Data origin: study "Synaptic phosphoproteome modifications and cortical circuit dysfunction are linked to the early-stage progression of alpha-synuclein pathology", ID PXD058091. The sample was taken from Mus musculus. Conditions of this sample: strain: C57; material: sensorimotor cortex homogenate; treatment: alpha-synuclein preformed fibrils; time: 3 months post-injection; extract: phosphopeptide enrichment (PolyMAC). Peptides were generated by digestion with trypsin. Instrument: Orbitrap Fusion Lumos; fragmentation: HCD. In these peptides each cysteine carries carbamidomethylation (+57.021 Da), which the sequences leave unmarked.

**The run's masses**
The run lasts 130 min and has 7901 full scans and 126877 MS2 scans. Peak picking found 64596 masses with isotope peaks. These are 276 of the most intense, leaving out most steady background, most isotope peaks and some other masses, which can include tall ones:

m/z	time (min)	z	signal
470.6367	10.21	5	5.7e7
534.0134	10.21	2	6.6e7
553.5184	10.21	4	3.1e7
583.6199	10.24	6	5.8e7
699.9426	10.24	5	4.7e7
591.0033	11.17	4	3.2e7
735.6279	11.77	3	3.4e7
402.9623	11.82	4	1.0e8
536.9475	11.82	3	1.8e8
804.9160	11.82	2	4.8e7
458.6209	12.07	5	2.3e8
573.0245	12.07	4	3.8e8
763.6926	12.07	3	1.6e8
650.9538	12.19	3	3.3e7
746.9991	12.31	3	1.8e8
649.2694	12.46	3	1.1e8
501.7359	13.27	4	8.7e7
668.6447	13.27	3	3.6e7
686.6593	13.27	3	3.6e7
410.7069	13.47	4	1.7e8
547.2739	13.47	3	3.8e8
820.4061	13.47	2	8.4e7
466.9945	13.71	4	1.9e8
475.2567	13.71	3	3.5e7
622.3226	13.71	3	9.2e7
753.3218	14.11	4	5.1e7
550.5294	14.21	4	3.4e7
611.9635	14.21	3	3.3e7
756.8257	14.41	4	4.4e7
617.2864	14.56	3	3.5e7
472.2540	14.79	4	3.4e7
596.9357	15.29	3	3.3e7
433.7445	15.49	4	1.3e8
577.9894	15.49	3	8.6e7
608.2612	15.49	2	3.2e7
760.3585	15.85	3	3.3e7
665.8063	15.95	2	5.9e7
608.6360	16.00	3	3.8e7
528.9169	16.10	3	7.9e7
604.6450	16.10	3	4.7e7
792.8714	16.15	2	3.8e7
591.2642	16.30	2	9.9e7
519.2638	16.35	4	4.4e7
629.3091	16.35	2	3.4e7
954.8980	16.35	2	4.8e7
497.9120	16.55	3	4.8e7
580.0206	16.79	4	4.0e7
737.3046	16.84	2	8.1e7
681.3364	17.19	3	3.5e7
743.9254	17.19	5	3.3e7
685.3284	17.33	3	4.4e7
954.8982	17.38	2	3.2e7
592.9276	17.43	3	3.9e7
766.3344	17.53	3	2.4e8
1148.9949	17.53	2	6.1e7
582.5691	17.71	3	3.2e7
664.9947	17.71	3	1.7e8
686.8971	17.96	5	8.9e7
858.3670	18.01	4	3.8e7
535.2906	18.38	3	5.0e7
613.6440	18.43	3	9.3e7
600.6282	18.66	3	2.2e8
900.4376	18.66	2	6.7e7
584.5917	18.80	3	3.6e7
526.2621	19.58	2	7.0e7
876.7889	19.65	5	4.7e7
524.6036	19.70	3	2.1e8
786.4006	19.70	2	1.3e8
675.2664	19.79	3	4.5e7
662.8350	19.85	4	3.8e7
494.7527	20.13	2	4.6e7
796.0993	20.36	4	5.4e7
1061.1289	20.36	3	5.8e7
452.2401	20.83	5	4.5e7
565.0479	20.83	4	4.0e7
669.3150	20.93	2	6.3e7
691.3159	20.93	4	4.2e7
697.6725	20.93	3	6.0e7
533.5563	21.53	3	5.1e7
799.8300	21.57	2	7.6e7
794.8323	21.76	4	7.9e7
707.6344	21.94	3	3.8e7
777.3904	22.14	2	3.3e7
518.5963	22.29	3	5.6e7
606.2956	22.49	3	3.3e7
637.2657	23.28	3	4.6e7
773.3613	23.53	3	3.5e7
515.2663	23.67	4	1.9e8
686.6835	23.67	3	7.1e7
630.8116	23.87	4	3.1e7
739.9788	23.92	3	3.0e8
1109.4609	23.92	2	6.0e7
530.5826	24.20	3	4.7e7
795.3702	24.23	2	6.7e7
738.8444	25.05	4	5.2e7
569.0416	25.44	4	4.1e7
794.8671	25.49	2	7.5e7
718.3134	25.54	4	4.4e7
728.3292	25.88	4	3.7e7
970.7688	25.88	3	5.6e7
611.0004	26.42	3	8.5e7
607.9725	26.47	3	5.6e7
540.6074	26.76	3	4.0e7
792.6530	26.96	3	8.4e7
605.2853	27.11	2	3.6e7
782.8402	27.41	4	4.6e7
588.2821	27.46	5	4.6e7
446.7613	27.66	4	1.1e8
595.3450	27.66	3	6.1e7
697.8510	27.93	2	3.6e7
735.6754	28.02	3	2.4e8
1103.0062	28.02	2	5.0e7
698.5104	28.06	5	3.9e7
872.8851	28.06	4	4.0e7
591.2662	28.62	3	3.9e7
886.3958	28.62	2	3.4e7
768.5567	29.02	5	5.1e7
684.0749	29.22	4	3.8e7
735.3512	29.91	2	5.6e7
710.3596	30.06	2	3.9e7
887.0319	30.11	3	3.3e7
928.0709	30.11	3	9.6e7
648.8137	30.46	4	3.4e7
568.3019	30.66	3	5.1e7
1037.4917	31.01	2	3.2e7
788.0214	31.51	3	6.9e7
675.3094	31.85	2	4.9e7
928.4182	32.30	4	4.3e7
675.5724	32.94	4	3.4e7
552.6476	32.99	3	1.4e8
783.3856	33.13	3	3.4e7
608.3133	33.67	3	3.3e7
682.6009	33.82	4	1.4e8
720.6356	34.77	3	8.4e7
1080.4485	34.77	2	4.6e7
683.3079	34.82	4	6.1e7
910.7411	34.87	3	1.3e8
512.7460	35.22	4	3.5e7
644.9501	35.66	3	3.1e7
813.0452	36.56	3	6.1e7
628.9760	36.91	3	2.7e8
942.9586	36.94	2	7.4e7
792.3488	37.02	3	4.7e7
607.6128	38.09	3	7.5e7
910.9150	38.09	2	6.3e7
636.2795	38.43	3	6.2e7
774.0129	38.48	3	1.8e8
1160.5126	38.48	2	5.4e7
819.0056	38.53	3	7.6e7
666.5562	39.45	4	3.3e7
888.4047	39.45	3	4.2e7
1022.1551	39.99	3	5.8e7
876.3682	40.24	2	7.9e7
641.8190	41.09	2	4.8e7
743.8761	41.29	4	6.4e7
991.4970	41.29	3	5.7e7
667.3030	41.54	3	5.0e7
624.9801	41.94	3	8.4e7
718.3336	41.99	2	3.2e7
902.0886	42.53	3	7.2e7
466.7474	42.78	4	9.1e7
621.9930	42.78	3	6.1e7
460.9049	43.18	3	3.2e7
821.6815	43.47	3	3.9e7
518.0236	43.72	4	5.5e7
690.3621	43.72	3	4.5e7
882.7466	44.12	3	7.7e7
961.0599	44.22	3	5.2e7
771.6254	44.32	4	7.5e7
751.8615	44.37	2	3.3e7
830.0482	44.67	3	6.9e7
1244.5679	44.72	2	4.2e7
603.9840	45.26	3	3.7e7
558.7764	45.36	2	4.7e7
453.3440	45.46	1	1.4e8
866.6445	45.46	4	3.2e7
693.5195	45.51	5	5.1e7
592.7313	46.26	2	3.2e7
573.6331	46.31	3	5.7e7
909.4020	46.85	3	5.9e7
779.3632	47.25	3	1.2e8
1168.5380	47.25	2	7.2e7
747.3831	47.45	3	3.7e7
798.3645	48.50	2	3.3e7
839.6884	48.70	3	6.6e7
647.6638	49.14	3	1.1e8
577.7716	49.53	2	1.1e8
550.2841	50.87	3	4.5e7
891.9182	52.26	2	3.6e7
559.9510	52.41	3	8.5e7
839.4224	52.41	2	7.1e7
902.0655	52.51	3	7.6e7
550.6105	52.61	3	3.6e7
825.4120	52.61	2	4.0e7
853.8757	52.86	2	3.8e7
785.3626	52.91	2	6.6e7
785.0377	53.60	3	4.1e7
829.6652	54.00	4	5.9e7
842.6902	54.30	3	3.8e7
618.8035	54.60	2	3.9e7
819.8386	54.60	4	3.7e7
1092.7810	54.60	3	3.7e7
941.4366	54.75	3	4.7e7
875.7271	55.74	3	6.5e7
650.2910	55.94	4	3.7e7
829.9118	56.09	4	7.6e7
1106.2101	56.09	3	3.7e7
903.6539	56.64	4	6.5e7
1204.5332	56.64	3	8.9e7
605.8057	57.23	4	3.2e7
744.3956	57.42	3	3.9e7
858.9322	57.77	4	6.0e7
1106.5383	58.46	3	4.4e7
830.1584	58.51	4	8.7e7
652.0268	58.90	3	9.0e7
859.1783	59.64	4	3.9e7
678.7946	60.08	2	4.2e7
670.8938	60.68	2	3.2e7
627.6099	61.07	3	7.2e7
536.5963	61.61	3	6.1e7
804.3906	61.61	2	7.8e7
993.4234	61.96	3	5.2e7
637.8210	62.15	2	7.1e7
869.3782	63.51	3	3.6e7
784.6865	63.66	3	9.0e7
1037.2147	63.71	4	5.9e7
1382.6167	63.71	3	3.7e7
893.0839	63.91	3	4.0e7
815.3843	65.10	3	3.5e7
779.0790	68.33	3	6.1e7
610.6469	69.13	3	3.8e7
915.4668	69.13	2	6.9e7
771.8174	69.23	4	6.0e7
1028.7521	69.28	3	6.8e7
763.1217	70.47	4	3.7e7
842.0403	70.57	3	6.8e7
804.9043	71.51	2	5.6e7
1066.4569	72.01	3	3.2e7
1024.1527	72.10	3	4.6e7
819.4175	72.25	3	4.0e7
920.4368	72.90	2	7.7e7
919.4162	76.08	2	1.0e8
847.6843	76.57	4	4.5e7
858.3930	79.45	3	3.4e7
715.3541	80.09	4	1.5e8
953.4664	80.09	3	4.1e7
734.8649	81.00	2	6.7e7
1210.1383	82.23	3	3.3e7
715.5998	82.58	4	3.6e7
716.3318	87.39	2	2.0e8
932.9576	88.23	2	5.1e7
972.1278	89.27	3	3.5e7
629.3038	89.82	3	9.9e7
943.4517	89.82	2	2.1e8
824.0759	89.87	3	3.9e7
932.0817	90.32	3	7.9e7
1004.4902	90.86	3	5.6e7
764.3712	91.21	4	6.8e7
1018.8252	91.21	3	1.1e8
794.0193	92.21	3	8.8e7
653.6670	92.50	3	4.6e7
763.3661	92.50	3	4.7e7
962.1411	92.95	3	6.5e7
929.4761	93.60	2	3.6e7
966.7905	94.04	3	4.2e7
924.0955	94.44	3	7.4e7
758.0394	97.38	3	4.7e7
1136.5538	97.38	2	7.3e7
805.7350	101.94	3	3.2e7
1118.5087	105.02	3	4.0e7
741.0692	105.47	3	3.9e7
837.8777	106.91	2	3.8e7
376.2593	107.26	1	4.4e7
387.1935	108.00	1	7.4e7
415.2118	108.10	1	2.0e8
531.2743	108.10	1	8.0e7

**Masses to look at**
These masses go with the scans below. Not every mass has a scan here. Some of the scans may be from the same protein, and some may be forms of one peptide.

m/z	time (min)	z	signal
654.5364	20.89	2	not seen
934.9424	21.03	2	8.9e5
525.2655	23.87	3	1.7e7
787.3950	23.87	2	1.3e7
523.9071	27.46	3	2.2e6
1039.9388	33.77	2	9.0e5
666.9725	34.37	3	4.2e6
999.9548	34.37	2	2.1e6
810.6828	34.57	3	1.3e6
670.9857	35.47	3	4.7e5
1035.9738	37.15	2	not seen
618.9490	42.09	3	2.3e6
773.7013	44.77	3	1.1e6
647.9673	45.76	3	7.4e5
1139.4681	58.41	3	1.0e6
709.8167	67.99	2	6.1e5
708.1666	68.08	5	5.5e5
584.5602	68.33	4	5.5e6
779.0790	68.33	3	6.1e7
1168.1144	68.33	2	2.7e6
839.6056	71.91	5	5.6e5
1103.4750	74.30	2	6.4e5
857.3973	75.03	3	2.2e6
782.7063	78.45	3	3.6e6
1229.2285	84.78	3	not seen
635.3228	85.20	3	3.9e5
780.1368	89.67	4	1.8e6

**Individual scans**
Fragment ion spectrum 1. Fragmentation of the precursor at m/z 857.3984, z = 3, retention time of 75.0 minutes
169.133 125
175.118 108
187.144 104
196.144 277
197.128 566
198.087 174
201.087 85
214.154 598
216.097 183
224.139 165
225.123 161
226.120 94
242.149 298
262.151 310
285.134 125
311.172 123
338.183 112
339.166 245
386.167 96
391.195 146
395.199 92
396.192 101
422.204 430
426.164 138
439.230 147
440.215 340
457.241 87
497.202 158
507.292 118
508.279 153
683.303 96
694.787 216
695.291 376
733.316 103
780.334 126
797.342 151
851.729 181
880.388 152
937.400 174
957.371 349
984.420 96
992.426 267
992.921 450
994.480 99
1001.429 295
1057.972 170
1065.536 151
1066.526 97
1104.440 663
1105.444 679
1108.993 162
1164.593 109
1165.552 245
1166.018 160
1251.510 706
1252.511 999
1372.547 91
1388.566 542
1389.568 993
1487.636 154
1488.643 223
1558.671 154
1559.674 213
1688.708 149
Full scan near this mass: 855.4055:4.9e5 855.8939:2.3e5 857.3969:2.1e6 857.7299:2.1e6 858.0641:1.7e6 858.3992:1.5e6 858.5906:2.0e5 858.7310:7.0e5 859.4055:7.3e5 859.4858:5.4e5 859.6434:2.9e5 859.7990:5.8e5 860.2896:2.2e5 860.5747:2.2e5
Best candidate: QLNTIQNAEAVHFFCNYEESR
P(correct): 99%
From: 4-aminobutyrate aminotransferase, mitochondrial (Abat, P61922)
Labelled peaks: 175.118 -> y1+ | 198.087 -> int NT-H2O | 201.087 -> int AE | 214.154 -> a2+ | 216.097 -> int NT | 224.139 -> b2-H2O+ | 225.123 -> b2-NH3+ | 242.149 -> b2+ | 262.151 -> y2+ | 285.134 -> int HF | 338.183 -> b3-H2O+ | 339.166 -> b3-NH3+ | 386.167 -> int NAEA | 391.195 -> y3+ | 439.230 -> b4-H2O+ | 440.215 -> b4-NH3+ | 457.241 -> b4+ | 683.303 -> y5+ | 694.787 -> y10++ | 797.342 -> y6+ | 957.371 -> y7+ | 992.426 -> y16-NH3++ | 992.921 -> y16-NH3++ isotope | 1065.536 -> b10-H2O+ | 1104.440 -> y8+ | 1105.444 -> y8+ isotope | 1164.593 -> b11-H2O+ | 1251.510 -> y9+ | 1252.511 -> y9+ isotope | 1388.566 -> y10+ | 1487.636 -> y11+ | 1488.643 -> y11+ isotope | 1558.671 -> y12+ | 1559.674 -> y12+ isotope

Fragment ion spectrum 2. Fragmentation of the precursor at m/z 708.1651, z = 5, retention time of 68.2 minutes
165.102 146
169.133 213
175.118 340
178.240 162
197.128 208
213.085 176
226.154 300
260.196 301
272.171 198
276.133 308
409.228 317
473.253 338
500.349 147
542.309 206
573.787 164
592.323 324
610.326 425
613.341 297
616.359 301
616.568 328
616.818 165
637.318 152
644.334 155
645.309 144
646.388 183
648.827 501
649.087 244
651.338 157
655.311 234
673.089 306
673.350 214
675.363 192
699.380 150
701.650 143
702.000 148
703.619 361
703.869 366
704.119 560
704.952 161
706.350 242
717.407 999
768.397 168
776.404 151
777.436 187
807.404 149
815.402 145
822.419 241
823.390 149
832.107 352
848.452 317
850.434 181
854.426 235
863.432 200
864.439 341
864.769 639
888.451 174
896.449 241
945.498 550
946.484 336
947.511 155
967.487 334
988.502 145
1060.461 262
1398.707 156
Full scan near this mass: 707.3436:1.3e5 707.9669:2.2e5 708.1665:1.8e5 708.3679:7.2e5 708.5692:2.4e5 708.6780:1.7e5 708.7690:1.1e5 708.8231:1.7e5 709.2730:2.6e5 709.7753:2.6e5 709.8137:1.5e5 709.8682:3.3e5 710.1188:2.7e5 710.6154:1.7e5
Best candidate: FQEHIIQAPKPVEAIKRPS(ph)PDEPMTNLELK picked at isotope +1
P(correct): 90%
From: Cysteine and histidine-rich domain-containing protein 1 (Chordc1, Q9D1P4)
Labelled peaks: 260.196 -> y2+ | 276.133 -> b2+ | 473.253 -> y8++ | 616.359 -> y5+ | 637.318 -> b5-H2O+ | 655.311 -> b5+ | 717.407 -> y6+ | 768.397 -> b6+ | 848.452 -> y7+ | 864.439 -> b22+++ | 864.769 -> b22+++ isotope | 896.449 -> b7+ | 945.498 -> y8+ | 967.487 -> b8+

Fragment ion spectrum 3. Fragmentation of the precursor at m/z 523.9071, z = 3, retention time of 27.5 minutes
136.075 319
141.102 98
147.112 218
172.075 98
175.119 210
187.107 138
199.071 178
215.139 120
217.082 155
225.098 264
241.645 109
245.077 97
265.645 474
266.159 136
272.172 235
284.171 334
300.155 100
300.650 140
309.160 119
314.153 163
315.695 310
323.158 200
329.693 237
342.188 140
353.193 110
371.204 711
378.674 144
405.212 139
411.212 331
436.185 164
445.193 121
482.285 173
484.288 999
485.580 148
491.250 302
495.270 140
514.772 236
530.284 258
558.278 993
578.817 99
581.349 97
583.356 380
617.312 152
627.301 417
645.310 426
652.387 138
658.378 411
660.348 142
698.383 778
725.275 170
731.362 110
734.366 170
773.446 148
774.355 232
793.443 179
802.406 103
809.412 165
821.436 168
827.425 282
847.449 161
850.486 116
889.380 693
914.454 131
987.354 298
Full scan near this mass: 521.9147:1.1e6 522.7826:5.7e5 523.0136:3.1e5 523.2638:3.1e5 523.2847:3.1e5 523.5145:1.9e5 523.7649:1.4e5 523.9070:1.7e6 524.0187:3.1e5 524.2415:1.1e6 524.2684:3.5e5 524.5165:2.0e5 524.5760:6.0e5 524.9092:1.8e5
Best candidate: RQGS(ph)FSEDVISHK
P(correct): 99%
From: Microtubule-actin cross-linking factor 1, isoforms 1/2/3/4 (Macf1, Q9QXZ0)
Labelled peaks: 147.112 -> y1+ | 199.071 -> int SE-H2O | 217.082 -> int SE | 225.098 -> int SH | 245.077 -> int ED | 266.159 -> y2-H2O+ | 284.171 -> y2+ | 323.158 -> b6-H3PO4++ | 342.188 -> b3+ | 353.193 -> y3-H2O+ | 371.204 -> y3+ | 405.212 -> y7-H2O++ | 411.212 -> b4-H3PO4+ | 445.193 -> b8-H3PO4++ | 484.288 -> y4+ | 491.250 -> p-H3PO4+++ | 558.278 -> b5-H3PO4+ | 583.356 -> y5+ | 645.310 -> b6-H3PO4+ | 698.383 -> y6+ | 725.275 -> b6-H2O+ | 774.355 -> b7-H3PO4+ | 809.412 -> y7-H2O+ | 827.425 -> y7+ | 889.380 -> b8-H3PO4+ | 914.454 -> y8+ | 987.354 -> b8+

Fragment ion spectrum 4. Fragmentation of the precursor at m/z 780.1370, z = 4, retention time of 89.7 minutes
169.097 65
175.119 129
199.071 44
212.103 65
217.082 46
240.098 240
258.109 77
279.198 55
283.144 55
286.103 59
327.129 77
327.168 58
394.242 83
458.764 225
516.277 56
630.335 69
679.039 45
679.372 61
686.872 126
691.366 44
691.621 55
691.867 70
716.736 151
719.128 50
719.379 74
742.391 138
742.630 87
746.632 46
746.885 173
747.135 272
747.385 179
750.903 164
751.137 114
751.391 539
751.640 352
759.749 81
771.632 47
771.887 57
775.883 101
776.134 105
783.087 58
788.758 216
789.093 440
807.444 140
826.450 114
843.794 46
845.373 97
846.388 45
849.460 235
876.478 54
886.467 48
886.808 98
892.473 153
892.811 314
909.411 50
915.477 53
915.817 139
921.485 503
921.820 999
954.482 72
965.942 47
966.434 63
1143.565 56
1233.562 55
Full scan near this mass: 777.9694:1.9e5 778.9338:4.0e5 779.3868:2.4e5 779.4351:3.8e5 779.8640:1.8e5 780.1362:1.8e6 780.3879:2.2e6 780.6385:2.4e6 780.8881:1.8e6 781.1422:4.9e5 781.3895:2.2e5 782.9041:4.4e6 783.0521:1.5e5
Best candidate: EQS(ph)ESLSELRQHLQLVEDETELLRR
P(correct): 45%
Runners-up: EQSES(ph)LSELRQHLQLVEDETELLRR (30%); EQSESLS(ph)ELRQHLQLVEDETELLRR (20%)
From: Microtubule cross-linking factor 3 (Mtcl3, Q6NZL0)
Labelled peaks, assuming the first: 175.119 -> y1+ | 240.098 -> b2-H2O+ | 258.109 -> b2+ | 279.198 -> y4++ | 327.129 -> b3-H3PO4+ | 394.242 -> y6++ | 458.764 -> y7++ | 516.277 -> y8++ | 630.335 -> y10++ | 679.039 -> y16+++ | 679.372 -> y16+++ isotope | 686.872 -> y11++ | 716.736 -> y17+++ | 742.391 -> y12-NH3++ | 750.903 -> y12++ | 759.749 -> y18+++ | 775.883 -> p-NH3++++ | 776.134 -> p-NH3++++ isotope | 788.758 -> y19+++ | 789.093 -> y19+++ isotope | 807.444 -> y13++ | 826.450 -> y20+++ | 1143.565 -> y9-NH3+

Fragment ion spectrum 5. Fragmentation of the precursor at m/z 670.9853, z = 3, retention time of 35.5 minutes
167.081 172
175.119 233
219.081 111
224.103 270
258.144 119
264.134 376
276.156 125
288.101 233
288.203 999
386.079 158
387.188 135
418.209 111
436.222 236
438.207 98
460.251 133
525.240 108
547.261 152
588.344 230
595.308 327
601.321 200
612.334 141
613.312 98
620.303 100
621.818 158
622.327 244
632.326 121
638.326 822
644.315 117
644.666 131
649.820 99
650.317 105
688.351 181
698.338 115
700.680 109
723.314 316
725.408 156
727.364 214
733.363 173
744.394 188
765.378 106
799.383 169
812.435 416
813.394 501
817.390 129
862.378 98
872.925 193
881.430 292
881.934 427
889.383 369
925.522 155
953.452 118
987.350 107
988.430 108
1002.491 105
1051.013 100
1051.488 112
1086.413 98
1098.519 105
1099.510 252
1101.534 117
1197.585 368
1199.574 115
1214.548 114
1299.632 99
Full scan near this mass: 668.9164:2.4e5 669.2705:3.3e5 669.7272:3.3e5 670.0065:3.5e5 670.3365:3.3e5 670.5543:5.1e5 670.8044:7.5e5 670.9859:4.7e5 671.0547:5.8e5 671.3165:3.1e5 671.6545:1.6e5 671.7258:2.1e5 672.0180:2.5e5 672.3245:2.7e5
Relative to scan 3, this peptide measures about 441.23 Da heavier. The peaks in common include that scan's b8+. Shifted by that mass: scan 3's y1+ to 588.344 (y5+ here), y2+ to 725.408 (y6+ here), y3+ to 812.435 (y7+ here), y4+ to 925.522 (y8+ here).
Best candidate: RQGSFS(ph)EDVISHKGDLR
P(correct): 55%
Runners-up: RQGS(ph)FSEDVISHKGDLR (40%)
From: Microtubule-actin cross-linking factor 1, isoforms 1/2/3/4 (Macf1, Q9QXZ0)
Labelled peaks, assuming the first: 175.119 -> y1+ | 288.203 -> y2+ | 438.207 -> int HKGD | 460.251 -> y4+ | 588.344 -> y5+ | 638.326 -> p-H3PO4+++ | 725.408 -> y6+ | 727.364 -> b13-H3PO4++ | 812.435 -> y7+ | 813.394 -> b15-H3PO4++ | 862.378 -> b15++ | 889.383 -> b8-H3PO4+ | 925.522 -> y8+ | 987.350 -> b8+ | 988.430 -> b9-H3PO4+ | 1086.413 -> b9+ | 1101.534 -> b10-H3PO4+

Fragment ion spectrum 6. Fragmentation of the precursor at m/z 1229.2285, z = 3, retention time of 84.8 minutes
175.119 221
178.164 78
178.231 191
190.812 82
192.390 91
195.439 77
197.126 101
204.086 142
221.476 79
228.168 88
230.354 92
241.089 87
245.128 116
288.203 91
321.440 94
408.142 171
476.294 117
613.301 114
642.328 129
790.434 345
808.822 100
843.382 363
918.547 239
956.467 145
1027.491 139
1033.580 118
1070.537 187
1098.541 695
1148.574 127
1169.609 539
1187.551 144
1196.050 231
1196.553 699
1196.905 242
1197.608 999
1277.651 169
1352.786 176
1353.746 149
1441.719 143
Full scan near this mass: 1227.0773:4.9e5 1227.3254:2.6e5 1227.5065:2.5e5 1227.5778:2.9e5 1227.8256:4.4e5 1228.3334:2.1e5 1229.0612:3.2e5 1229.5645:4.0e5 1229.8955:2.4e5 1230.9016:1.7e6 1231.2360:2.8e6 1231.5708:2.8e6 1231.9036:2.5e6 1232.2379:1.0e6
Best candidate: IRAEEEDLAAVPFLAS(ph)DNEEEEDDKGSTGSLIR
P(correct): 90%
From: E3 ubiquitin-protein ligase HERC2 (Herc2, Q4U2R1)
Labelled peaks: 175.119 -> y1+ | 197.126 -> int VP | 245.128 -> int PF | 288.203 -> y2+ | 790.434 -> y8+ | 843.382 -> b7+ | 918.547 -> y9+ | 956.467 -> b8+ | 1027.491 -> b9+ | 1033.580 -> y10+ | 1098.541 -> b10+ | 1148.574 -> y11+ | 1169.609 -> a11+ | 1196.050 -> y22-H3PO4++ | 1196.553 -> p-H3PO4+++ | 1197.608 -> b11+ | 1277.651 -> y12+ | 1441.719 -> b13+

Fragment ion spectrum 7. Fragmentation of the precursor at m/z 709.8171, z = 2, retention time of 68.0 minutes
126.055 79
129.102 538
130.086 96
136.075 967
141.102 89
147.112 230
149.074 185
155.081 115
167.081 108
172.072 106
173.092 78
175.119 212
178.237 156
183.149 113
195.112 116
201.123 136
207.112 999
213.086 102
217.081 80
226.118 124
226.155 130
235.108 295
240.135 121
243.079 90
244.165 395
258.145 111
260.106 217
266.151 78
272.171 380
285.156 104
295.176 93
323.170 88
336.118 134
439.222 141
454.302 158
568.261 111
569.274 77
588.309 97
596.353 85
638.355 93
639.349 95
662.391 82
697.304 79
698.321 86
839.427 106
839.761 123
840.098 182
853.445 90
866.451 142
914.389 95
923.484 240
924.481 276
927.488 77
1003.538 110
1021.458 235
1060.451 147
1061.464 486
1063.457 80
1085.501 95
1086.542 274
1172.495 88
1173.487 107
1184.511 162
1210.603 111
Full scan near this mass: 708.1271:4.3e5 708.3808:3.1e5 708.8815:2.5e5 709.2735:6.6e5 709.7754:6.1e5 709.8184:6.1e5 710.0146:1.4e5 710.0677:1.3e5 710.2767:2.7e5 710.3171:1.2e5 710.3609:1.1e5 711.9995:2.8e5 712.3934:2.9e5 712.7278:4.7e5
Best candidate: SFYGDLDS(ph)PLPK
P(correct): 99%
From: Microtubule cross-linking factor 3 (Mtcl3, Q6NZL0)
Labelled peaks: 129.102 -> y1-H2O+ | 130.086 -> y1-NH3+ | 136.075 -> immonium Y | 147.112 -> y1+ | 207.112 -> a2+ | 226.155 -> y2-H2O+ | 235.108 -> b2+ | 244.165 -> y2+ | 336.118 -> int YGD | 454.302 -> y4+ | 638.355 -> y6-H3PO4+ | 923.484 -> y9-H3PO4+ | 924.481 -> y9-H3PO4+ isotope | 1021.458 -> y9+ | 1086.542 -> y10-H3PO4+ | 1184.511 -> y10+

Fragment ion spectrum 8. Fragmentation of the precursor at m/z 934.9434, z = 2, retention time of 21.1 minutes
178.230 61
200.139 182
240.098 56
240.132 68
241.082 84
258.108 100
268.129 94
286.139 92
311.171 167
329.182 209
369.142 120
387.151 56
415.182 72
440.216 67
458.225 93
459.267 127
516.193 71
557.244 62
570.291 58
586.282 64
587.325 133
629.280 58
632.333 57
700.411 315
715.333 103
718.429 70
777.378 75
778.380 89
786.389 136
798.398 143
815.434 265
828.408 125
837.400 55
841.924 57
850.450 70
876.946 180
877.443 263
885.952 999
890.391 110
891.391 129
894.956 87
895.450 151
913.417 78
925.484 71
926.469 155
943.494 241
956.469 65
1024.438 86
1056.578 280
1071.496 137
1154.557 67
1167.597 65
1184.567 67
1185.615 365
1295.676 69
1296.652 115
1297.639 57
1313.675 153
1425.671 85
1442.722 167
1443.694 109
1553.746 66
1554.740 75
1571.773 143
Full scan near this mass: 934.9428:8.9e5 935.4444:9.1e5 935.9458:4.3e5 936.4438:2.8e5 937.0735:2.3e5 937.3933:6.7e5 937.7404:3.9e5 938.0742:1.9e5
Best candidate: AKEEQELQDIQSRS(ph)K
P(correct): 80%
Runners-up: AKEEQELQDIQS(ph)RSK (15%)
From: Neuronal membrane glycoprotein M6-b (Gpm6b, P35803)
Labelled peaks, assuming the first: 200.139 -> b2+ | 240.098 -> int EQ-H2O | 258.108 -> int EQ | 311.171 -> b3-H2O+ | 329.182 -> b3+ | 369.142 -> int EEQ-H2O | 387.151 -> int EEQ | 440.216 -> b4-H2O+ | 458.225 -> b4+ | 459.267 -> y4-H3PO4+ | 516.193 -> int EEQE | 557.244 -> y4+ | 586.282 -> b5+ | 587.325 -> y5-H3PO4+ | 700.411 -> y6-H3PO4+ | 715.333 -> b6+ | 778.380 -> b13++ | 786.389 -> y13-H3PO4++ | 815.434 -> y7-H3PO4+ | 828.408 -> b7+ | 885.952 -> p-H3PO4++ | 913.417 -> y7+ | 943.494 -> y8-H3PO4+ | 956.469 -> b8+ | 1024.438 -> y8-NH3+ | 1056.578 -> y9-H3PO4+ | 1071.496 -> b9+ | 1154.557 -> y9+ | 1184.567 -> b10+ | 1185.615 -> y10-H3PO4+ | 1313.675 -> y11-H3PO4+ | 1442.722 -> y12-H3PO4+ | 1571.773 -> y13-H3PO4+

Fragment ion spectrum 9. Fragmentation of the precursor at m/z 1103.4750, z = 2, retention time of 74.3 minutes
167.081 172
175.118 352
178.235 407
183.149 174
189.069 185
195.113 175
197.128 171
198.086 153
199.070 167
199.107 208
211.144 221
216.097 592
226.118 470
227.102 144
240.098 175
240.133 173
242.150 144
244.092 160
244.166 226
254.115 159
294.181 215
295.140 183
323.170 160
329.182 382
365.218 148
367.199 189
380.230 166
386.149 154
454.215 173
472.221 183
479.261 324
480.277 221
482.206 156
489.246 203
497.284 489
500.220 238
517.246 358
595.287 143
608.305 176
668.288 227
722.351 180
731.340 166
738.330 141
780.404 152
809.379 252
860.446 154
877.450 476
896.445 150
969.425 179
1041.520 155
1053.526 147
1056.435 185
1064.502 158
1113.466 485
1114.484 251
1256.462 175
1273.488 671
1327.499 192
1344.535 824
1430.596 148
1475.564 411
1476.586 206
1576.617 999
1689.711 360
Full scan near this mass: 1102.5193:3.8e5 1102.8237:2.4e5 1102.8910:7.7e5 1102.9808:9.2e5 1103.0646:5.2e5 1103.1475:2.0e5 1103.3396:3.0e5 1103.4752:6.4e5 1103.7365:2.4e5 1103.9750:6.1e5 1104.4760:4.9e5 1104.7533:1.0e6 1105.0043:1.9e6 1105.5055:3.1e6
Best candidate: GMSQLITMACGSCSNENAFK
P(correct): 99%
From: 4-aminobutyrate aminotransferase, mitochondrial (Abat, P61922)
Labelled peaks: 189.069 -> b2+ | 198.086 -> int SQ-H2O | 216.097 -> int SQ | 242.150 -> int QL | 244.092 -> int NE | 294.181 -> y2+ | 329.182 -> int SQL | 365.218 -> y3+ | 386.149 -> b4-H2O+ | 479.261 -> y4+ | 489.246 -> a5+ | 500.220 -> b5-NH3+ | 517.246 -> b5+ | 608.305 -> y5+ | 722.351 -> y6+ | 809.379 -> y7+ | 1056.435 -> y9+ | 1113.466 -> y10+ | 1256.462 -> y11-NH3+ | 1273.488 -> y11+ | 1327.499 -> y12-NH3+ | 1344.535 -> y12+ | 1475.564 -> y13+ | 1576.617 -> y14+ | 1689.711 -> y15+

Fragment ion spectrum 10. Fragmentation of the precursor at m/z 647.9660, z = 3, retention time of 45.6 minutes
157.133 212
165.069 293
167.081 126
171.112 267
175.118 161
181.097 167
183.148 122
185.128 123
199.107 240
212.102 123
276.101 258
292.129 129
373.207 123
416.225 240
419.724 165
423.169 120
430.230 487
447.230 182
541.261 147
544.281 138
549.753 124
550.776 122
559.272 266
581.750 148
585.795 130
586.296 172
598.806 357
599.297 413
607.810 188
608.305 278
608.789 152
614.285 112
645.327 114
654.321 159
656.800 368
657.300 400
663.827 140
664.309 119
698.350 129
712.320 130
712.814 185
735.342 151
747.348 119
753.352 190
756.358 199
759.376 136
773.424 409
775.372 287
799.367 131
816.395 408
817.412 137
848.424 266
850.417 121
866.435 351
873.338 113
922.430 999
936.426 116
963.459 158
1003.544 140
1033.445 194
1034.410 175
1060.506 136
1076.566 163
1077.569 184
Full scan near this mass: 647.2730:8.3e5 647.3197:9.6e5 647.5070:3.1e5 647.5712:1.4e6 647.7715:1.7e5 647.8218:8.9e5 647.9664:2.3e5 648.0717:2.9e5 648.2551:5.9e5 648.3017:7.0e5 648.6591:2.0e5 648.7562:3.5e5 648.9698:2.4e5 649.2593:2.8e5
Best candidate: VPEKGGFS(ph)PFGNTQGPSR
P(correct): 90%
From: Rab3 GTPase-activating protein non-catalytic subunit (Rab3gap2, Q8BMG7)
Labelled peaks: 175.118 -> y1+ | 416.225 -> y4+ | 544.281 -> y5+ | 645.327 -> y6+ | 698.350 -> b7-NH3+ | 759.376 -> y7+ | 799.367 -> y8-NH3+ | 816.395 -> y8+ | 963.459 -> y9+ | 1060.506 -> y10+

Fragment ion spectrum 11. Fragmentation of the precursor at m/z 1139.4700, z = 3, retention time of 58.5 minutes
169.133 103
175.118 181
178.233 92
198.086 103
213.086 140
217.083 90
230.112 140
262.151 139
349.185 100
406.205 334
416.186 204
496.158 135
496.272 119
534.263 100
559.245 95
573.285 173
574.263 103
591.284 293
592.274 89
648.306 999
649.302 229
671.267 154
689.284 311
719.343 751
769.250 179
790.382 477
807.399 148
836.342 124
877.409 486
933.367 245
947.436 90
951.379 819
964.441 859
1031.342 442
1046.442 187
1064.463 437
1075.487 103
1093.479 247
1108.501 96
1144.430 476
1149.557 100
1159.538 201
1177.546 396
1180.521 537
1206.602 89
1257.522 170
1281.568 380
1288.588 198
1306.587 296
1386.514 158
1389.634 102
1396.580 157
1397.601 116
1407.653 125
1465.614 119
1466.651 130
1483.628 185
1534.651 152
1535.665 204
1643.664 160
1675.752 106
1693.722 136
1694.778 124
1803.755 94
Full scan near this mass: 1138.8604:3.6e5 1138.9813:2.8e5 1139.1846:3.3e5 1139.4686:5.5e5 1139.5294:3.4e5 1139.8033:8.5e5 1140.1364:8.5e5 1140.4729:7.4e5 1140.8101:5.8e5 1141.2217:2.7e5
Best candidate: RGSDASDFDLLETQS(ph)ACSDTSESSAAGGQGSSR
P(correct): 75%
Runners-up: RGSDASDFDLLET(ph)QSACSDTSESSAAGGQGSSR (10%); RGSDAS(ph)DFDLLETQSACSDTSESSAAGGQGSSR (5%)
From: Microtubule-actin cross-linking factor 1, isoforms 1/2/3/4 (Macf1, Q9QXZ0)
Labelled peaks, assuming the first: 175.118 -> y1+ | 217.083 -> int DT | 230.112 -> int TQ | 262.151 -> y2+ | 349.185 -> y3+ | 406.205 -> y4+ | 416.186 -> b4+ | 534.263 -> y5+ | 574.263 -> b6+ | 591.284 -> y6+ | 648.306 -> y7+ | 671.267 -> b7-H2O+ | 689.284 -> b7+ | 719.343 -> y8+ | 790.382 -> y9+ | 836.342 -> b8+ | 877.409 -> y10+ | 933.367 -> b9-H2O+ | 951.379 -> b9+ | 964.441 -> y11+ | 1046.442 -> b10-H2O+ | 1064.463 -> b10+ | 1075.487 -> y12-H2O+ | 1093.479 -> y12+ | 1149.557 -> a11+ | 1159.538 -> b11-H2O+ | 1177.546 -> b11+ | 1180.521 -> y13+ | 1281.568 -> y14+ | 1288.588 -> b12-H2O+ | 1306.587 -> b12+ | 1389.634 -> b13-H2O+ | 1396.580 -> y15+ | 1407.653 -> b13+ | 1483.628 -> y16+ | 1643.664 -> y17+ | 1675.752 -> b16-H3PO4+

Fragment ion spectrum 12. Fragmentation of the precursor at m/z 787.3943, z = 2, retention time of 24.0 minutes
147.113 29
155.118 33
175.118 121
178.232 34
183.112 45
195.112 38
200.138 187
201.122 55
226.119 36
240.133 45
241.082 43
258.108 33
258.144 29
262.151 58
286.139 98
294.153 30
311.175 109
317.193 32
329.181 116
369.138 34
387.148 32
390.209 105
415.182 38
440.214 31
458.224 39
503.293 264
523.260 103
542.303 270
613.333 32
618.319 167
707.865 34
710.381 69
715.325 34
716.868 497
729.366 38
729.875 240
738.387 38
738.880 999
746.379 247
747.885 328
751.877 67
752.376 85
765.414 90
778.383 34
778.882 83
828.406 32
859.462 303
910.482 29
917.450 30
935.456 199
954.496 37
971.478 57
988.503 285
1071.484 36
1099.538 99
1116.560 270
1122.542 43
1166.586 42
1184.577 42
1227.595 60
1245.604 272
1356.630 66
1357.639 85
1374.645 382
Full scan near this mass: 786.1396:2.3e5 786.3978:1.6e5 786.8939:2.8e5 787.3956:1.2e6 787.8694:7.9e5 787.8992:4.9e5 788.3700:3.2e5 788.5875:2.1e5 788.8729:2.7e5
Best candidate: AKEEQELQDIQSR
P(correct): 99%
From: Neuronal membrane glycoprotein M6-b (Gpm6b, P35803)
Labelled peaks: 175.118 -> y1+ | 183.112 -> b2-NH3+ | 200.138 -> b2+ | 240.133 -> int KE-H2O | 258.108 -> int EQ | 258.144 -> int KE | 262.151 -> y2+ | 329.181 -> b3+ | 369.138 -> int EEQ-H2O | 387.148 -> int EEQ | 390.209 -> y3+ | 440.214 -> b4-H2O+ | 458.224 -> b4+ | 503.293 -> y4+ | 618.319 -> y5+ | 715.325 -> b6+ | 746.379 -> y6+ | 751.877 -> y12++ | 752.376 -> y12++ isotope | 778.383 -> p-H2O++ | 778.882 -> p-NH3++ | 828.406 -> b7+ | 859.462 -> y7+ | 971.478 -> y8-NH3+ | 988.503 -> y8+ | 1071.484 -> b9+ | 1099.538 -> y9-NH3+ | 1116.560 -> y9+ | 1184.577 -> b10+ | 1227.595 -> y10-H2O+ | 1245.604 -> y10+ | 1356.630 -> y11-H2O+ | 1357.639 -> y11-H2O+ isotope | 1374.645 -> y11+

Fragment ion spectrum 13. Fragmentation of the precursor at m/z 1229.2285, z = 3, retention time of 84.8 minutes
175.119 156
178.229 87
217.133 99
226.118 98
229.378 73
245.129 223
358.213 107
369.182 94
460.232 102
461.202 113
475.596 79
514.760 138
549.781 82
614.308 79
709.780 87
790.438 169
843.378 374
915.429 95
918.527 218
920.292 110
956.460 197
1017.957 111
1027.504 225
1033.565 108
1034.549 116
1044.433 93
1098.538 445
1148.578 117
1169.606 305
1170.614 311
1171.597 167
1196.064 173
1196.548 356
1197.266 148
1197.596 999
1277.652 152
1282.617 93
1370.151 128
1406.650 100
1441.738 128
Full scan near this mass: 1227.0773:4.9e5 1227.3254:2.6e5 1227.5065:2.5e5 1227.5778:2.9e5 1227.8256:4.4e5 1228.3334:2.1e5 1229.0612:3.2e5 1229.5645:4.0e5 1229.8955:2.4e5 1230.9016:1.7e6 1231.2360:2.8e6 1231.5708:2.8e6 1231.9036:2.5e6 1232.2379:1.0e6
Same precursor as scan 6 and at about the same time. Recurring here: scan 6's b11+, b13+, y1+, y8+, y9+, y10+, y11+ and y12+.
Best candidate: IRAEEEDLAAVPFLAS(ph)DNEEEEDDKGSTGSLIR
P(correct): 90%
From: E3 ubiquitin-protein ligase HERC2 (Herc2, Q4U2R1)
Labelled peaks: 175.119 -> y1+ | 217.133 -> int PF-CO | 245.129 -> int PF | 358.213 -> y7-H2O++ | 549.781 -> b10++ | 790.438 -> y8+ | 843.378 -> b7+ | 918.527 -> y9+ | 956.460 -> b8+ | 1027.504 -> b9+ | 1033.565 -> y10+ | 1098.538 -> b10+ | 1148.578 -> y11+ | 1169.606 -> a11+ | 1170.614 -> a11+ isotope | 1196.064 -> y22-H3PO4++ | 1196.548 -> p-H3PO4+++ | 1197.596 -> b11+ | 1277.652 -> y12+ | 1406.650 -> y13+ | 1441.738 -> b13+

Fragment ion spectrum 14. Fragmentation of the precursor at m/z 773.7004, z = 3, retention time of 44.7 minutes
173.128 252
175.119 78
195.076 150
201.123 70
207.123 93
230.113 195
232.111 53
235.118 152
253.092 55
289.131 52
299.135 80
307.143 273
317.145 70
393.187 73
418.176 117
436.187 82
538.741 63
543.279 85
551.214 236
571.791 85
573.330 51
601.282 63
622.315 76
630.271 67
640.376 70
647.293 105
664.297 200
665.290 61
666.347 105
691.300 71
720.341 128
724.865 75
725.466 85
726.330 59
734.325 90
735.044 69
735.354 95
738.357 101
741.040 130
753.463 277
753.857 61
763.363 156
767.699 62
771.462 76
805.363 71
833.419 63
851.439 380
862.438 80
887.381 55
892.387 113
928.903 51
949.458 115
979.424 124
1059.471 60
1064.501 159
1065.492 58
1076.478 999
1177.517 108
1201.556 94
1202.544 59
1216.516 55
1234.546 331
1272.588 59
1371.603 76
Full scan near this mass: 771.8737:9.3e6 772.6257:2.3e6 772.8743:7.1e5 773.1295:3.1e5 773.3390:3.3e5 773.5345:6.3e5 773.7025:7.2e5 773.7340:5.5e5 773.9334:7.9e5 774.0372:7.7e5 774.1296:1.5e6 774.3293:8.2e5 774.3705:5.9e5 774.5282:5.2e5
Best candidate: S(ph)RSLTLLPHGTPSSASPCSQR
P(correct): 45%
Runners-up: SRS(ph)LTLLPHGTPSSASPCSQR (40%); SRSLT(ph)LLPHGTPSSASPCSQR (10%)
From: Oxysterol-binding protein-related protein 10 (Osbpl10, S4R1M9)
Labelled peaks, assuming the first: 173.128 -> int SL-CO | 175.119 -> y1+ | 201.123 -> int SL | 207.123 -> int PH-CO | 235.118 -> int PH | 393.187 -> int PHGT | 538.741 -> y10++ | 543.279 -> b9++ | 571.791 -> b10++ | 573.330 -> b11-H3PO4++ | 622.315 -> b11++ | 630.271 -> y5-NH3+ | 640.376 -> b6-H3PO4+ | 647.293 -> y5+ | 720.341 -> b6-H2O+ | 734.325 -> y6+ | 738.357 -> b6+ | 741.040 -> p-H3PO4+++ | 753.463 -> b7-H3PO4+ | 767.699 -> p-H2O+++ | 805.363 -> y7+ | 833.419 -> b7-H2O+ | 851.439 -> b7+ | 892.387 -> y8+ | 979.424 -> y9+ | 1076.478 -> y10+ | 1177.517 -> y11+ | 1234.546 -> y12+ | 1371.603 -> y13+

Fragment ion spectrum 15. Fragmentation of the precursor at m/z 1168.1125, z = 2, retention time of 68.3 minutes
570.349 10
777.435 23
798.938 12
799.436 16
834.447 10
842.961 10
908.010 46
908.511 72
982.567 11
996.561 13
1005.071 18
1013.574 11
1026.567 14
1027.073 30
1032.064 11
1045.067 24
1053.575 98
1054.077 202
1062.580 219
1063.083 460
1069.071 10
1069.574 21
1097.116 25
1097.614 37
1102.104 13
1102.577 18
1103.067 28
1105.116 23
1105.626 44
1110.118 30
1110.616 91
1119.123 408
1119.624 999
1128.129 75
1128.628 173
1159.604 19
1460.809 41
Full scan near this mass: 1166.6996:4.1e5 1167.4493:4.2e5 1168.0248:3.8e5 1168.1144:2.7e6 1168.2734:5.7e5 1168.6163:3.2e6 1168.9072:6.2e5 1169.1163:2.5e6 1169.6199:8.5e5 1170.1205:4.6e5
Best candidate: KGPAS(ph)PTRPAAPRPTEAPLLDL
P(correct): 90%
From: Isoform 6 of Dynamin-1 (Dnm1, P39053-6)
Labelled peaks: 570.349 -> y5+ | 777.435 -> b8-H3PO4+ | 798.938 -> b16-H3PO4++ | 799.436 -> b16-H3PO4++ isotope | 834.447 -> b17-H3PO4++ | 908.010 -> y17++ | 908.511 -> y17++ isotope | 1026.567 -> y20-H3PO4++ | 1027.073 -> y20-H3PO4++ isotope | 1053.575 -> b21-H3PO4++ | 1054.077 -> b21-H3PO4++ isotope | 1119.123 -> p-H3PO4++ | 1119.624 -> p-H3PO4++ isotope | 1159.604 -> p-NH3++ | 1460.809 -> y14+

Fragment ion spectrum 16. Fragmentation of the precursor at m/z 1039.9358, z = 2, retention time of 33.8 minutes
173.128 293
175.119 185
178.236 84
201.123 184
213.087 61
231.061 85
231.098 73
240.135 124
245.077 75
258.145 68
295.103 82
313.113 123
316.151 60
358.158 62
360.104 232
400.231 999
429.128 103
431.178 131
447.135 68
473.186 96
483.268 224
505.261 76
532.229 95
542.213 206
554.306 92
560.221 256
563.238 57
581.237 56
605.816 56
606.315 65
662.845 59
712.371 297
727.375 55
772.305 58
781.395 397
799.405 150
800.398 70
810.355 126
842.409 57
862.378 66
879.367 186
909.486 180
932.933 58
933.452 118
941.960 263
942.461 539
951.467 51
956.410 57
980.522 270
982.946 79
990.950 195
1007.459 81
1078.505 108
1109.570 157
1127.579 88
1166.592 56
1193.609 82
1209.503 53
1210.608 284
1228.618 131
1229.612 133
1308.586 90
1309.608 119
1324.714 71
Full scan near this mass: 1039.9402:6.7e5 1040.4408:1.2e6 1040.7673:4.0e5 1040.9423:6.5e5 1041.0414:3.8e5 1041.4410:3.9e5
Best candidate: SIDDEITEAKS(ph)GTAT(ph)PQR
P(correct): 55%
Runners-up: SIDDEIT(ph)EAKSGTAT(ph)PQR (45%)
From: 5'-AMP-activated protein kinase catalytic subunit alpha-1 (Prkaa1, Q5EG47)
Labelled peaks, assuming the first: 173.128 -> a2+ | 175.119 -> y1+ | 201.123 -> b2+ | 213.087 -> int TE-H2O | 231.061 -> int DD | 231.098 -> int TE | 245.077 -> int DE | 316.151 -> b3+ | 358.158 -> int DEI | 360.104 -> int DDE | 400.231 -> y3+ | 431.178 -> b4+ | 473.186 -> int IDDE | 483.268 -> y4-H3PO4+ | 532.229 -> a5+ | 542.213 -> b5-H2O+ | 554.306 -> y5-H3PO4+ | 560.221 -> b5+ | 563.238 -> y4-H2O+ | 581.237 -> y4+ | 712.371 -> y7-H3PO4+ | 810.355 -> y7+ | 879.367 -> y8-H3PO4+ | 956.410 -> b9-H2O+ | 990.950 -> p-H3PO4++ | 1007.459 -> y9-H3PO4+ | 1078.505 -> y10-H3PO4+ | 1308.586 -> y12-H3PO4+

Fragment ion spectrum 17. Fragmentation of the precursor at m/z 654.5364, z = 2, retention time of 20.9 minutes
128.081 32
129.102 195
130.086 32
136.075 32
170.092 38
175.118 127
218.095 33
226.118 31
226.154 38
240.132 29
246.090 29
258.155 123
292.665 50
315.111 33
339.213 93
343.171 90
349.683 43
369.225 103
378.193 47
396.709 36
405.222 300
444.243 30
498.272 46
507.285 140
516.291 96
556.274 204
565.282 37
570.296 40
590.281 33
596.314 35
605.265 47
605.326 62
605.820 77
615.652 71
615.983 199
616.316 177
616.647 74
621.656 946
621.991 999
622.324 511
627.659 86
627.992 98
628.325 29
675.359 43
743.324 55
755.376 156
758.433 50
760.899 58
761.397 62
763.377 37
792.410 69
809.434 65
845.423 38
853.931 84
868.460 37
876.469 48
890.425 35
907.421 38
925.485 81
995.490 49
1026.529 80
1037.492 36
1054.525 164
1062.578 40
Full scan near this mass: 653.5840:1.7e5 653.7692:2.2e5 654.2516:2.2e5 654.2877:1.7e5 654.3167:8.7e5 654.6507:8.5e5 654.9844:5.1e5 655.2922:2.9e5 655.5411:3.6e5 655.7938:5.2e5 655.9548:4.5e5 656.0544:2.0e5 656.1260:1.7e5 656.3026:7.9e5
Best candidate: no confident match

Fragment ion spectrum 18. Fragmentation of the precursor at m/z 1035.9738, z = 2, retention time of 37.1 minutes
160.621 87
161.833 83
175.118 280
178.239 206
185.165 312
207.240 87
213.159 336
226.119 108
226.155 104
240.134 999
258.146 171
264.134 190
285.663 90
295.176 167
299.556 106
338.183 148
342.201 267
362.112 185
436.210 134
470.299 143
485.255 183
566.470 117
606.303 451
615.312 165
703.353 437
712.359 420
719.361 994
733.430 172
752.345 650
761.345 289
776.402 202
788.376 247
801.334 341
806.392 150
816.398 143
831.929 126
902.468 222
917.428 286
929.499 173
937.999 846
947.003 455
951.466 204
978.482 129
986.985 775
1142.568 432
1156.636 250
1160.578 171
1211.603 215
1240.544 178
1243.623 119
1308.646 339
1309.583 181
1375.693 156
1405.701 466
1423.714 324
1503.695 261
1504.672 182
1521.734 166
Best candidate: VLEKPPS(ph)PKES(ph)PHFYR
P(correct): 99%
From: Junctophilin-1 (Jph1, Q9ET80)
Labelled peaks: 175.118 -> y1+ | 185.165 -> a2+ | 213.159 -> b2+ | 226.155 -> int KP | 240.134 -> int EK-H2O | 258.146 -> int EK | 338.183 -> y2+ | 342.201 -> b3+ | 362.112 -> int PPS(ph) | 470.299 -> b4+ | 485.255 -> y3+ | 719.361 -> y5+ | 733.430 -> b7-H3PO4+ | 752.345 -> y12-H3PO4++ | 788.376 -> y6-H3PO4+ | 801.334 -> y12++ | 816.398 -> y13-H3PO4++ | 917.428 -> y7-H3PO4+ | 986.985 -> p-H3PO4++ | 1142.568 -> y9-H3PO4+ | 1240.544 -> y9+ | 1309.583 -> y10-H3PO4+ | 1503.695 -> y12-H3PO4+

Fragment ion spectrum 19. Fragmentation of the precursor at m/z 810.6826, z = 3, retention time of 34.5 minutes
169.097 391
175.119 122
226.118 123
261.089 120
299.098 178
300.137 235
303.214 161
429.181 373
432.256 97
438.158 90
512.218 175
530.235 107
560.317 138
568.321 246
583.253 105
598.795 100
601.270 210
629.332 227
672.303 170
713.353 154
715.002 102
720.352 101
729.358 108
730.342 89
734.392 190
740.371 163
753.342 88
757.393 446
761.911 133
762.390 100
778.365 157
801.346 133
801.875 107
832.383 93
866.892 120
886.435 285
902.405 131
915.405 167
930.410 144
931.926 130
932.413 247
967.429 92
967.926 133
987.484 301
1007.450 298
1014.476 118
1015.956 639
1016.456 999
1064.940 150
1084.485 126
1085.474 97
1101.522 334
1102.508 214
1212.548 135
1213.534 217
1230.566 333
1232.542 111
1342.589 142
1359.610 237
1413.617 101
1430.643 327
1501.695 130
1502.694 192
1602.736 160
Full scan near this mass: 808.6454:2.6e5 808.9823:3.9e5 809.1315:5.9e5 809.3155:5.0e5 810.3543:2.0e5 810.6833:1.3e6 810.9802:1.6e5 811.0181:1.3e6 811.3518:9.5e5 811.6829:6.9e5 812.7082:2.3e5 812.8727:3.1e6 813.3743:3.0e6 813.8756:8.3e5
Best candidate: (ac)-MKPAMETAAEENTEQS(ph)QERK
P(correct): 99%
From: Neuronal membrane glycoprotein M6-b (Gpm6b, P35803)
Labelled peaks: 169.097 -> int PA | 261.089 -> int ME | 300.137 -> int PAM | 303.214 -> y2+ | 429.181 -> int PAME | 432.256 -> y3+ | 560.317 -> y4+ | 601.270 -> int PAMETA | 629.332 -> y5-H3PO4+ | 757.393 -> y6-H3PO4+ | 801.875 -> y14-H3PO4++ | 886.435 -> y7-H3PO4+ | 902.405 -> b8+ | 931.926 -> y16-H3PO4++ | 967.429 -> y17-H3PO4++ | 967.926 -> y17-H3PO4++ isotope | 987.484 -> y8-H3PO4+ | 1015.956 -> y18-H3PO4++ | 1016.456 -> y18-H3PO4++ isotope | 1064.940 -> y18++ | 1084.485 -> b10-H2O+ | 1085.474 -> y8+ | 1101.522 -> y9-H3PO4+ | 1102.508 -> b10+ | 1213.534 -> b11-H2O+ | 1230.566 -> y10-H3PO4+ | 1359.610 -> y11-H3PO4+ | 1430.643 -> y12-H3PO4+ | 1501.695 -> y13-H3PO4+ | 1502.694 -> y13-H3PO4+ isotope | 1602.736 -> y14-H3PO4+

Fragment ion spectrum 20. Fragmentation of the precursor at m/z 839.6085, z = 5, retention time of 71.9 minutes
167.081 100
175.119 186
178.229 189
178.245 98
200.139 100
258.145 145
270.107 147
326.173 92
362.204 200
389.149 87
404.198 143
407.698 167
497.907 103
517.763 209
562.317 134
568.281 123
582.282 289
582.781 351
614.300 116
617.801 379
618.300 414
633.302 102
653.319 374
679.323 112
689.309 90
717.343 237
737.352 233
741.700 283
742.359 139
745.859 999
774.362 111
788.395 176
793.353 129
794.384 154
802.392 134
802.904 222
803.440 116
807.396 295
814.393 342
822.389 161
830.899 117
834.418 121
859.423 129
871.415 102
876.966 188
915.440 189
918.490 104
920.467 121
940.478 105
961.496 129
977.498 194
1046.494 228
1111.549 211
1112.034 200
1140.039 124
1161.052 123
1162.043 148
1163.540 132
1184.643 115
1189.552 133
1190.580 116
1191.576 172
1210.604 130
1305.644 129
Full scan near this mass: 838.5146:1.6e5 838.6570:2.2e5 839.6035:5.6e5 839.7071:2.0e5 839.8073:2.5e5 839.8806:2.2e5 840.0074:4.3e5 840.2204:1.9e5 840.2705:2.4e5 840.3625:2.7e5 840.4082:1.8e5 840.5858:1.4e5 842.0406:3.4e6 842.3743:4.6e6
Best candidate: RQQHEQLNEAAQGILTGPGDMS(ph)PSASQVHKDLQSISQK
P(correct): 80%
Runners-up: RQQHEQLNEAAQGILT(ph)GPGDMSPSASQVHKDLQSISQK (5%)
From: Microtubule-actin cross-linking factor 1, isoforms 1/2/3/4 (Macf1, Q9QXZ0)
Labelled peaks, assuming the first: 258.145 -> y2-NH3+ | 270.107 -> int PGD | 362.204 -> y3+ | 404.198 -> b6++ | 517.763 -> b8++ | 562.317 -> y5+ | 582.282 -> b9++ | 582.781 -> b9++ isotope | 617.801 -> b10++ | 618.300 -> b10++ isotope | 653.319 -> b11++ | 679.323 -> b5+ | 717.343 -> b12++ | 737.352 -> b13-NH3++ | 745.859 -> b13++ | 802.392 -> b14++ | 807.396 -> b6+ | 876.966 -> y16++ | 918.490 -> y8+ | 920.467 -> b7+ | 977.498 -> b18-H2O++ | 1111.549 -> y21-H3PO4++ | 1140.039 -> y22-H3PO4++ | 1163.540 -> b9+ | 1190.580 -> y23-H3PO4++ | 1305.644 -> b11+

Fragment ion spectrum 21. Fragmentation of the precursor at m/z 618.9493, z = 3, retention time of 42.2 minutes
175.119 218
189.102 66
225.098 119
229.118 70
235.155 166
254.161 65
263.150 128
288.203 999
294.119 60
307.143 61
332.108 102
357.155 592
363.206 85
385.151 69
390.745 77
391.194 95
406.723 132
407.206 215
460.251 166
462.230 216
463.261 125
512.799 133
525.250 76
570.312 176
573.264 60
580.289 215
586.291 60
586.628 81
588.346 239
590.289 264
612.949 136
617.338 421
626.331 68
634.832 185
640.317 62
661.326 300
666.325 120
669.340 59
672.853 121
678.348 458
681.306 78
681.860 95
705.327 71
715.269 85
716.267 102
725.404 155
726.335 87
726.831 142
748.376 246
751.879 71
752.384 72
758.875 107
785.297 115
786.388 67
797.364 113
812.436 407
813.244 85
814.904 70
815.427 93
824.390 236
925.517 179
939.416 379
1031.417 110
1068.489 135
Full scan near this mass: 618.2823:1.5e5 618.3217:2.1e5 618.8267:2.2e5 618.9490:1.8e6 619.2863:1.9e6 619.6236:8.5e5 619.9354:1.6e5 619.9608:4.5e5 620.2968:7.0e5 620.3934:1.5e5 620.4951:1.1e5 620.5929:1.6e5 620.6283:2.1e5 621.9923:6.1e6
Best candidate: QGS(ph)FSEDVISHKGDLR
P(correct): 95%
From: Microtubule-actin cross-linking factor 1, isoforms 1/2/3/4 (Macf1, Q9QXZ0)
Labelled peaks: 175.119 -> y1+ | 225.098 -> int SH | 229.118 -> int DL | 288.203 -> y2+ | 332.108 -> int SED | 363.206 -> y6++ | 406.723 -> y7++ | 460.251 -> y4+ | 463.261 -> y8++ | 512.799 -> y9++ | 570.312 -> y10++ | 586.291 -> p-H3PO4+++ | 586.628 -> p-H3PO4+++ isotope | 588.346 -> y5+ | 612.949 -> p-H2O+++ | 634.832 -> y11++ | 669.340 -> y12-H2O++ | 678.348 -> y12++ | 725.404 -> y6+ | 751.879 -> y13++ | 752.384 -> y13++ isotope | 786.388 -> y14-H3PO4++ | 812.436 -> y7+ | 813.244 -> b7-H2O+ | 814.904 -> y15-H3PO4++ | 925.517 -> y8+

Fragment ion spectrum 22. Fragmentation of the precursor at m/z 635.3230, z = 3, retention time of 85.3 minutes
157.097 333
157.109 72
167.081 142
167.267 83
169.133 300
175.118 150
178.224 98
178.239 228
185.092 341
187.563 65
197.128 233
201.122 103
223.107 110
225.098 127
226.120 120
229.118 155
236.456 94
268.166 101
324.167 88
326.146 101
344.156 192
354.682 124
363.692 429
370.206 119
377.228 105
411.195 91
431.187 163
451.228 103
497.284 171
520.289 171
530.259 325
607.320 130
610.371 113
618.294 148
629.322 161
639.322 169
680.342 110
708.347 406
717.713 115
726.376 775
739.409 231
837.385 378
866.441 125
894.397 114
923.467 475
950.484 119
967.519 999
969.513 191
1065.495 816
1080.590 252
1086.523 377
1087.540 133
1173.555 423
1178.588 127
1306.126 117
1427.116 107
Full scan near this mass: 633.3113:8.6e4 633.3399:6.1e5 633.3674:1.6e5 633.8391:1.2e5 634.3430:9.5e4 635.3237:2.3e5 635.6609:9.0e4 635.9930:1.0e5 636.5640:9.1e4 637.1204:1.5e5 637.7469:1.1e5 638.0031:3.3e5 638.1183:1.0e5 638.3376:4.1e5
Best candidate: SRLS(ph)AIEIDIPVVSHST
P(correct): 65%
Runners-up: S(ph)RLSAIEIDIPVVSHST (30%)
From: Claudin-12 (Cldn12, Q9ET43)
Labelled peaks, assuming the first: 169.133 -> int PV-CO | 197.128 -> int PV | 201.122 -> int ID-CO | 225.098 -> int SH | 229.118 -> int ID | 324.167 -> int VSH | 326.146 -> y3-H2O+ | 344.156 -> y3+ | 354.682 -> b6++ | 363.692 -> y7++ | 370.206 -> b7-H3PO4++ | 431.187 -> y4+ | 497.284 -> b5-H3PO4+ | 520.289 -> int PVVSH | 530.259 -> y5+ | 607.320 -> int PVVSHS | 610.371 -> b6-H3PO4+ | 629.322 -> y6+ | 708.347 -> b6+ | 726.376 -> y7+ | 739.409 -> b7-H3PO4+ | 837.385 -> b7+ | 950.484 -> b8+ | 967.519 -> b9-H3PO4+ | 1065.495 -> b9+ | 1080.590 -> b10-H3PO4+ | 1178.588 -> b10+

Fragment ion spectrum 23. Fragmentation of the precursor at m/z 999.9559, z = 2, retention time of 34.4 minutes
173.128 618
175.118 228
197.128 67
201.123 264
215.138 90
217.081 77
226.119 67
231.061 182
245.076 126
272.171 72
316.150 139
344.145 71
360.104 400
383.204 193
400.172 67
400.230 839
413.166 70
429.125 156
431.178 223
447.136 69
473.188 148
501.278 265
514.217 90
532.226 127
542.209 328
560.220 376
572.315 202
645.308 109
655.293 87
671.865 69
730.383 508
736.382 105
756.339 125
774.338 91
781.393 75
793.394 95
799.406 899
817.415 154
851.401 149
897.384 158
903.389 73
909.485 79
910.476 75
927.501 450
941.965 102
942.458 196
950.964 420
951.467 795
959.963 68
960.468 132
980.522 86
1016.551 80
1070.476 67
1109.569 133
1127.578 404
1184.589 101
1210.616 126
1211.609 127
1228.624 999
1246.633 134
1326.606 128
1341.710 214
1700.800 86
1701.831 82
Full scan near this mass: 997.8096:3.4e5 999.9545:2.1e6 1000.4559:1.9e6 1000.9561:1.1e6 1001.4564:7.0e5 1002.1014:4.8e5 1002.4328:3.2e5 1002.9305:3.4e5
Best candidate: SIDDEITEAKS(ph)GTATPQR
P(correct): 98%
From: 5'-AMP-activated protein kinase catalytic subunit alpha-1 (Prkaa1, Q5EG47)
Labelled peaks: 173.128 -> a2+ | 175.118 -> y1+ | 197.128 -> int IT-H2O | 201.123 -> b2+ | 215.138 -> int IT | 217.081 -> int DE-CO | 226.119 -> int PQ | 231.061 -> int DD | 245.076 -> int DE | 316.150 -> b3+ | 344.145 -> int IDD | 360.104 -> int DDE | 383.204 -> y3-NH3+ | 400.230 -> y3+ | 413.166 -> b4-H2O+ | 431.178 -> b4+ | 473.188 -> int IDDE | 501.278 -> y4+ | 532.226 -> a5+ | 542.209 -> b5-H2O+ | 560.220 -> b5+ | 572.315 -> y5+ | 655.293 -> b6-H2O+ | 730.383 -> y7+ | 756.339 -> b7-H2O+ | 793.394 -> y15-H3PO4++ | 799.406 -> y8-H3PO4+ | 897.384 -> y8+ | 903.389 -> b8+ | 927.501 -> y9-H3PO4+ | 950.964 -> p-H3PO4++ | 951.467 -> p-H3PO4++ isotope | 1127.578 -> y11-H3PO4+ | 1228.624 -> y12-H3PO4+ | 1326.606 -> y12+ | 1341.710 -> y13-H3PO4+ | 1700.800 -> y16-H3PO4+

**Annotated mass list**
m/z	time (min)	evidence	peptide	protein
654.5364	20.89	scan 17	no label	-
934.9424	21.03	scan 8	AKEEQELQDIQSRS(ph)K (site uncertain)	Gpm6b
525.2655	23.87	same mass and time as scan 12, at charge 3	AKEEQELQDIQSR	Gpm6b
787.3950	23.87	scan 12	AKEEQELQDIQSR	Gpm6b
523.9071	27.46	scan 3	RQGS(ph)FSEDVISHK	Macf1
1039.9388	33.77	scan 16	SIDDEITEAKS(ph)GTAT(ph)PQR (site uncertain)	Prkaa1
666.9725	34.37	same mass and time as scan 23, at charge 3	SIDDEITEAKS(ph)GTATPQR	Prkaa1
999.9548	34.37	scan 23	SIDDEITEAKS(ph)GTATPQR	Prkaa1
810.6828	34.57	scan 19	(ac)-MKPAMETAAEENTEQS(ph)QERK	Gpm6b
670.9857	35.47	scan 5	RQGSFS(ph)EDVISHKGDLR (site uncertain)	Macf1
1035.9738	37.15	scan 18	VLEKPPS(ph)PKES(ph)PHFYR	Jph1
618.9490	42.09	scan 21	QGS(ph)FSEDVISHKGDLR	Macf1
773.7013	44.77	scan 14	S(ph)RSLTLLPHGTPSSASPCSQR (site uncertain)	Osbpl10
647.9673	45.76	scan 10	VPEKGGFS(ph)PFGNTQGPSR	Rab3gap2
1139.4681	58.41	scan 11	RGSDASDFDLLETQS(ph)ACSDTSESSAAGGQGSSR (site uncertain)	Macf1
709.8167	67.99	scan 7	SFYGDLDS(ph)PLPK	Mtcl3
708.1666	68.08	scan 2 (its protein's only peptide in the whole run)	FQEHIIQAPKPVEAIKRPS(ph)PDEPMTNLELK picked at isotope +1	Chordc1 (rests on one peptide)
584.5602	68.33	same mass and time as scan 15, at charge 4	KGPAS(ph)PTRPAAPRPTEAPLLDL	Dnm1
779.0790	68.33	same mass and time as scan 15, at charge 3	KGPAS(ph)PTRPAAPRPTEAPLLDL	Dnm1
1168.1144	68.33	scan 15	KGPAS(ph)PTRPAAPRPTEAPLLDL	Dnm1
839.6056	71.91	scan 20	RQQHEQLNEAAQGILTGPGDMS(ph)PSASQVHKDLQSISQK (site uncertain)	Macf1
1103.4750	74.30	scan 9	GMSQLITMACGSCSNENAFK	Abat
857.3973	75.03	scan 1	QLNTIQNAEAVHFFCNYEESR	Abat
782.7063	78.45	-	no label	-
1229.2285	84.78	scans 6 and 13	IRAEEEDLAAVPFLAS(ph)DNEEEEDDKGSTGSLIR	Herc2
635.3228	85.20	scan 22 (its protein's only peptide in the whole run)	SRLS(ph)AIEIDIPVVSHST (site uncertain)	Cldn12 (rests on one peptide)
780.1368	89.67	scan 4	EQS(ph)ESLSELRQHLQLVEDETELLRR (site uncertain)	Mtcl3

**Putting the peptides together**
- Scans 1 and 9: 2 peptides of 4-aminobutyrate aminotransferase, mitochondrial (Abat, P61922). These scans cover residues 61-81 and 154-173 of its 500 residues.
- Scans 3, 5, 11, 20 and 21: 5 peptides of Microtubule-actin cross-linking factor 1, isoforms 1/2/3/4 (Macf1, Q9QXZ0). These scans cover residues 3886-3902, 4590-4627 and 7294-7326 of its 7354 residues.
- Scans 4 and 7: 2 peptides of Microtubule cross-linking factor 3 (Mtcl3, Q6NZL0). These scans cover residues 560-571 and 635-659 of its 945 residues.
- Scans 8, 12 and 19: 3 peptides of Neuronal membrane glycoprotein M6-b (Gpm6b, P35803). These scans cover residues 1-20 and 307-321 of its 328 residues.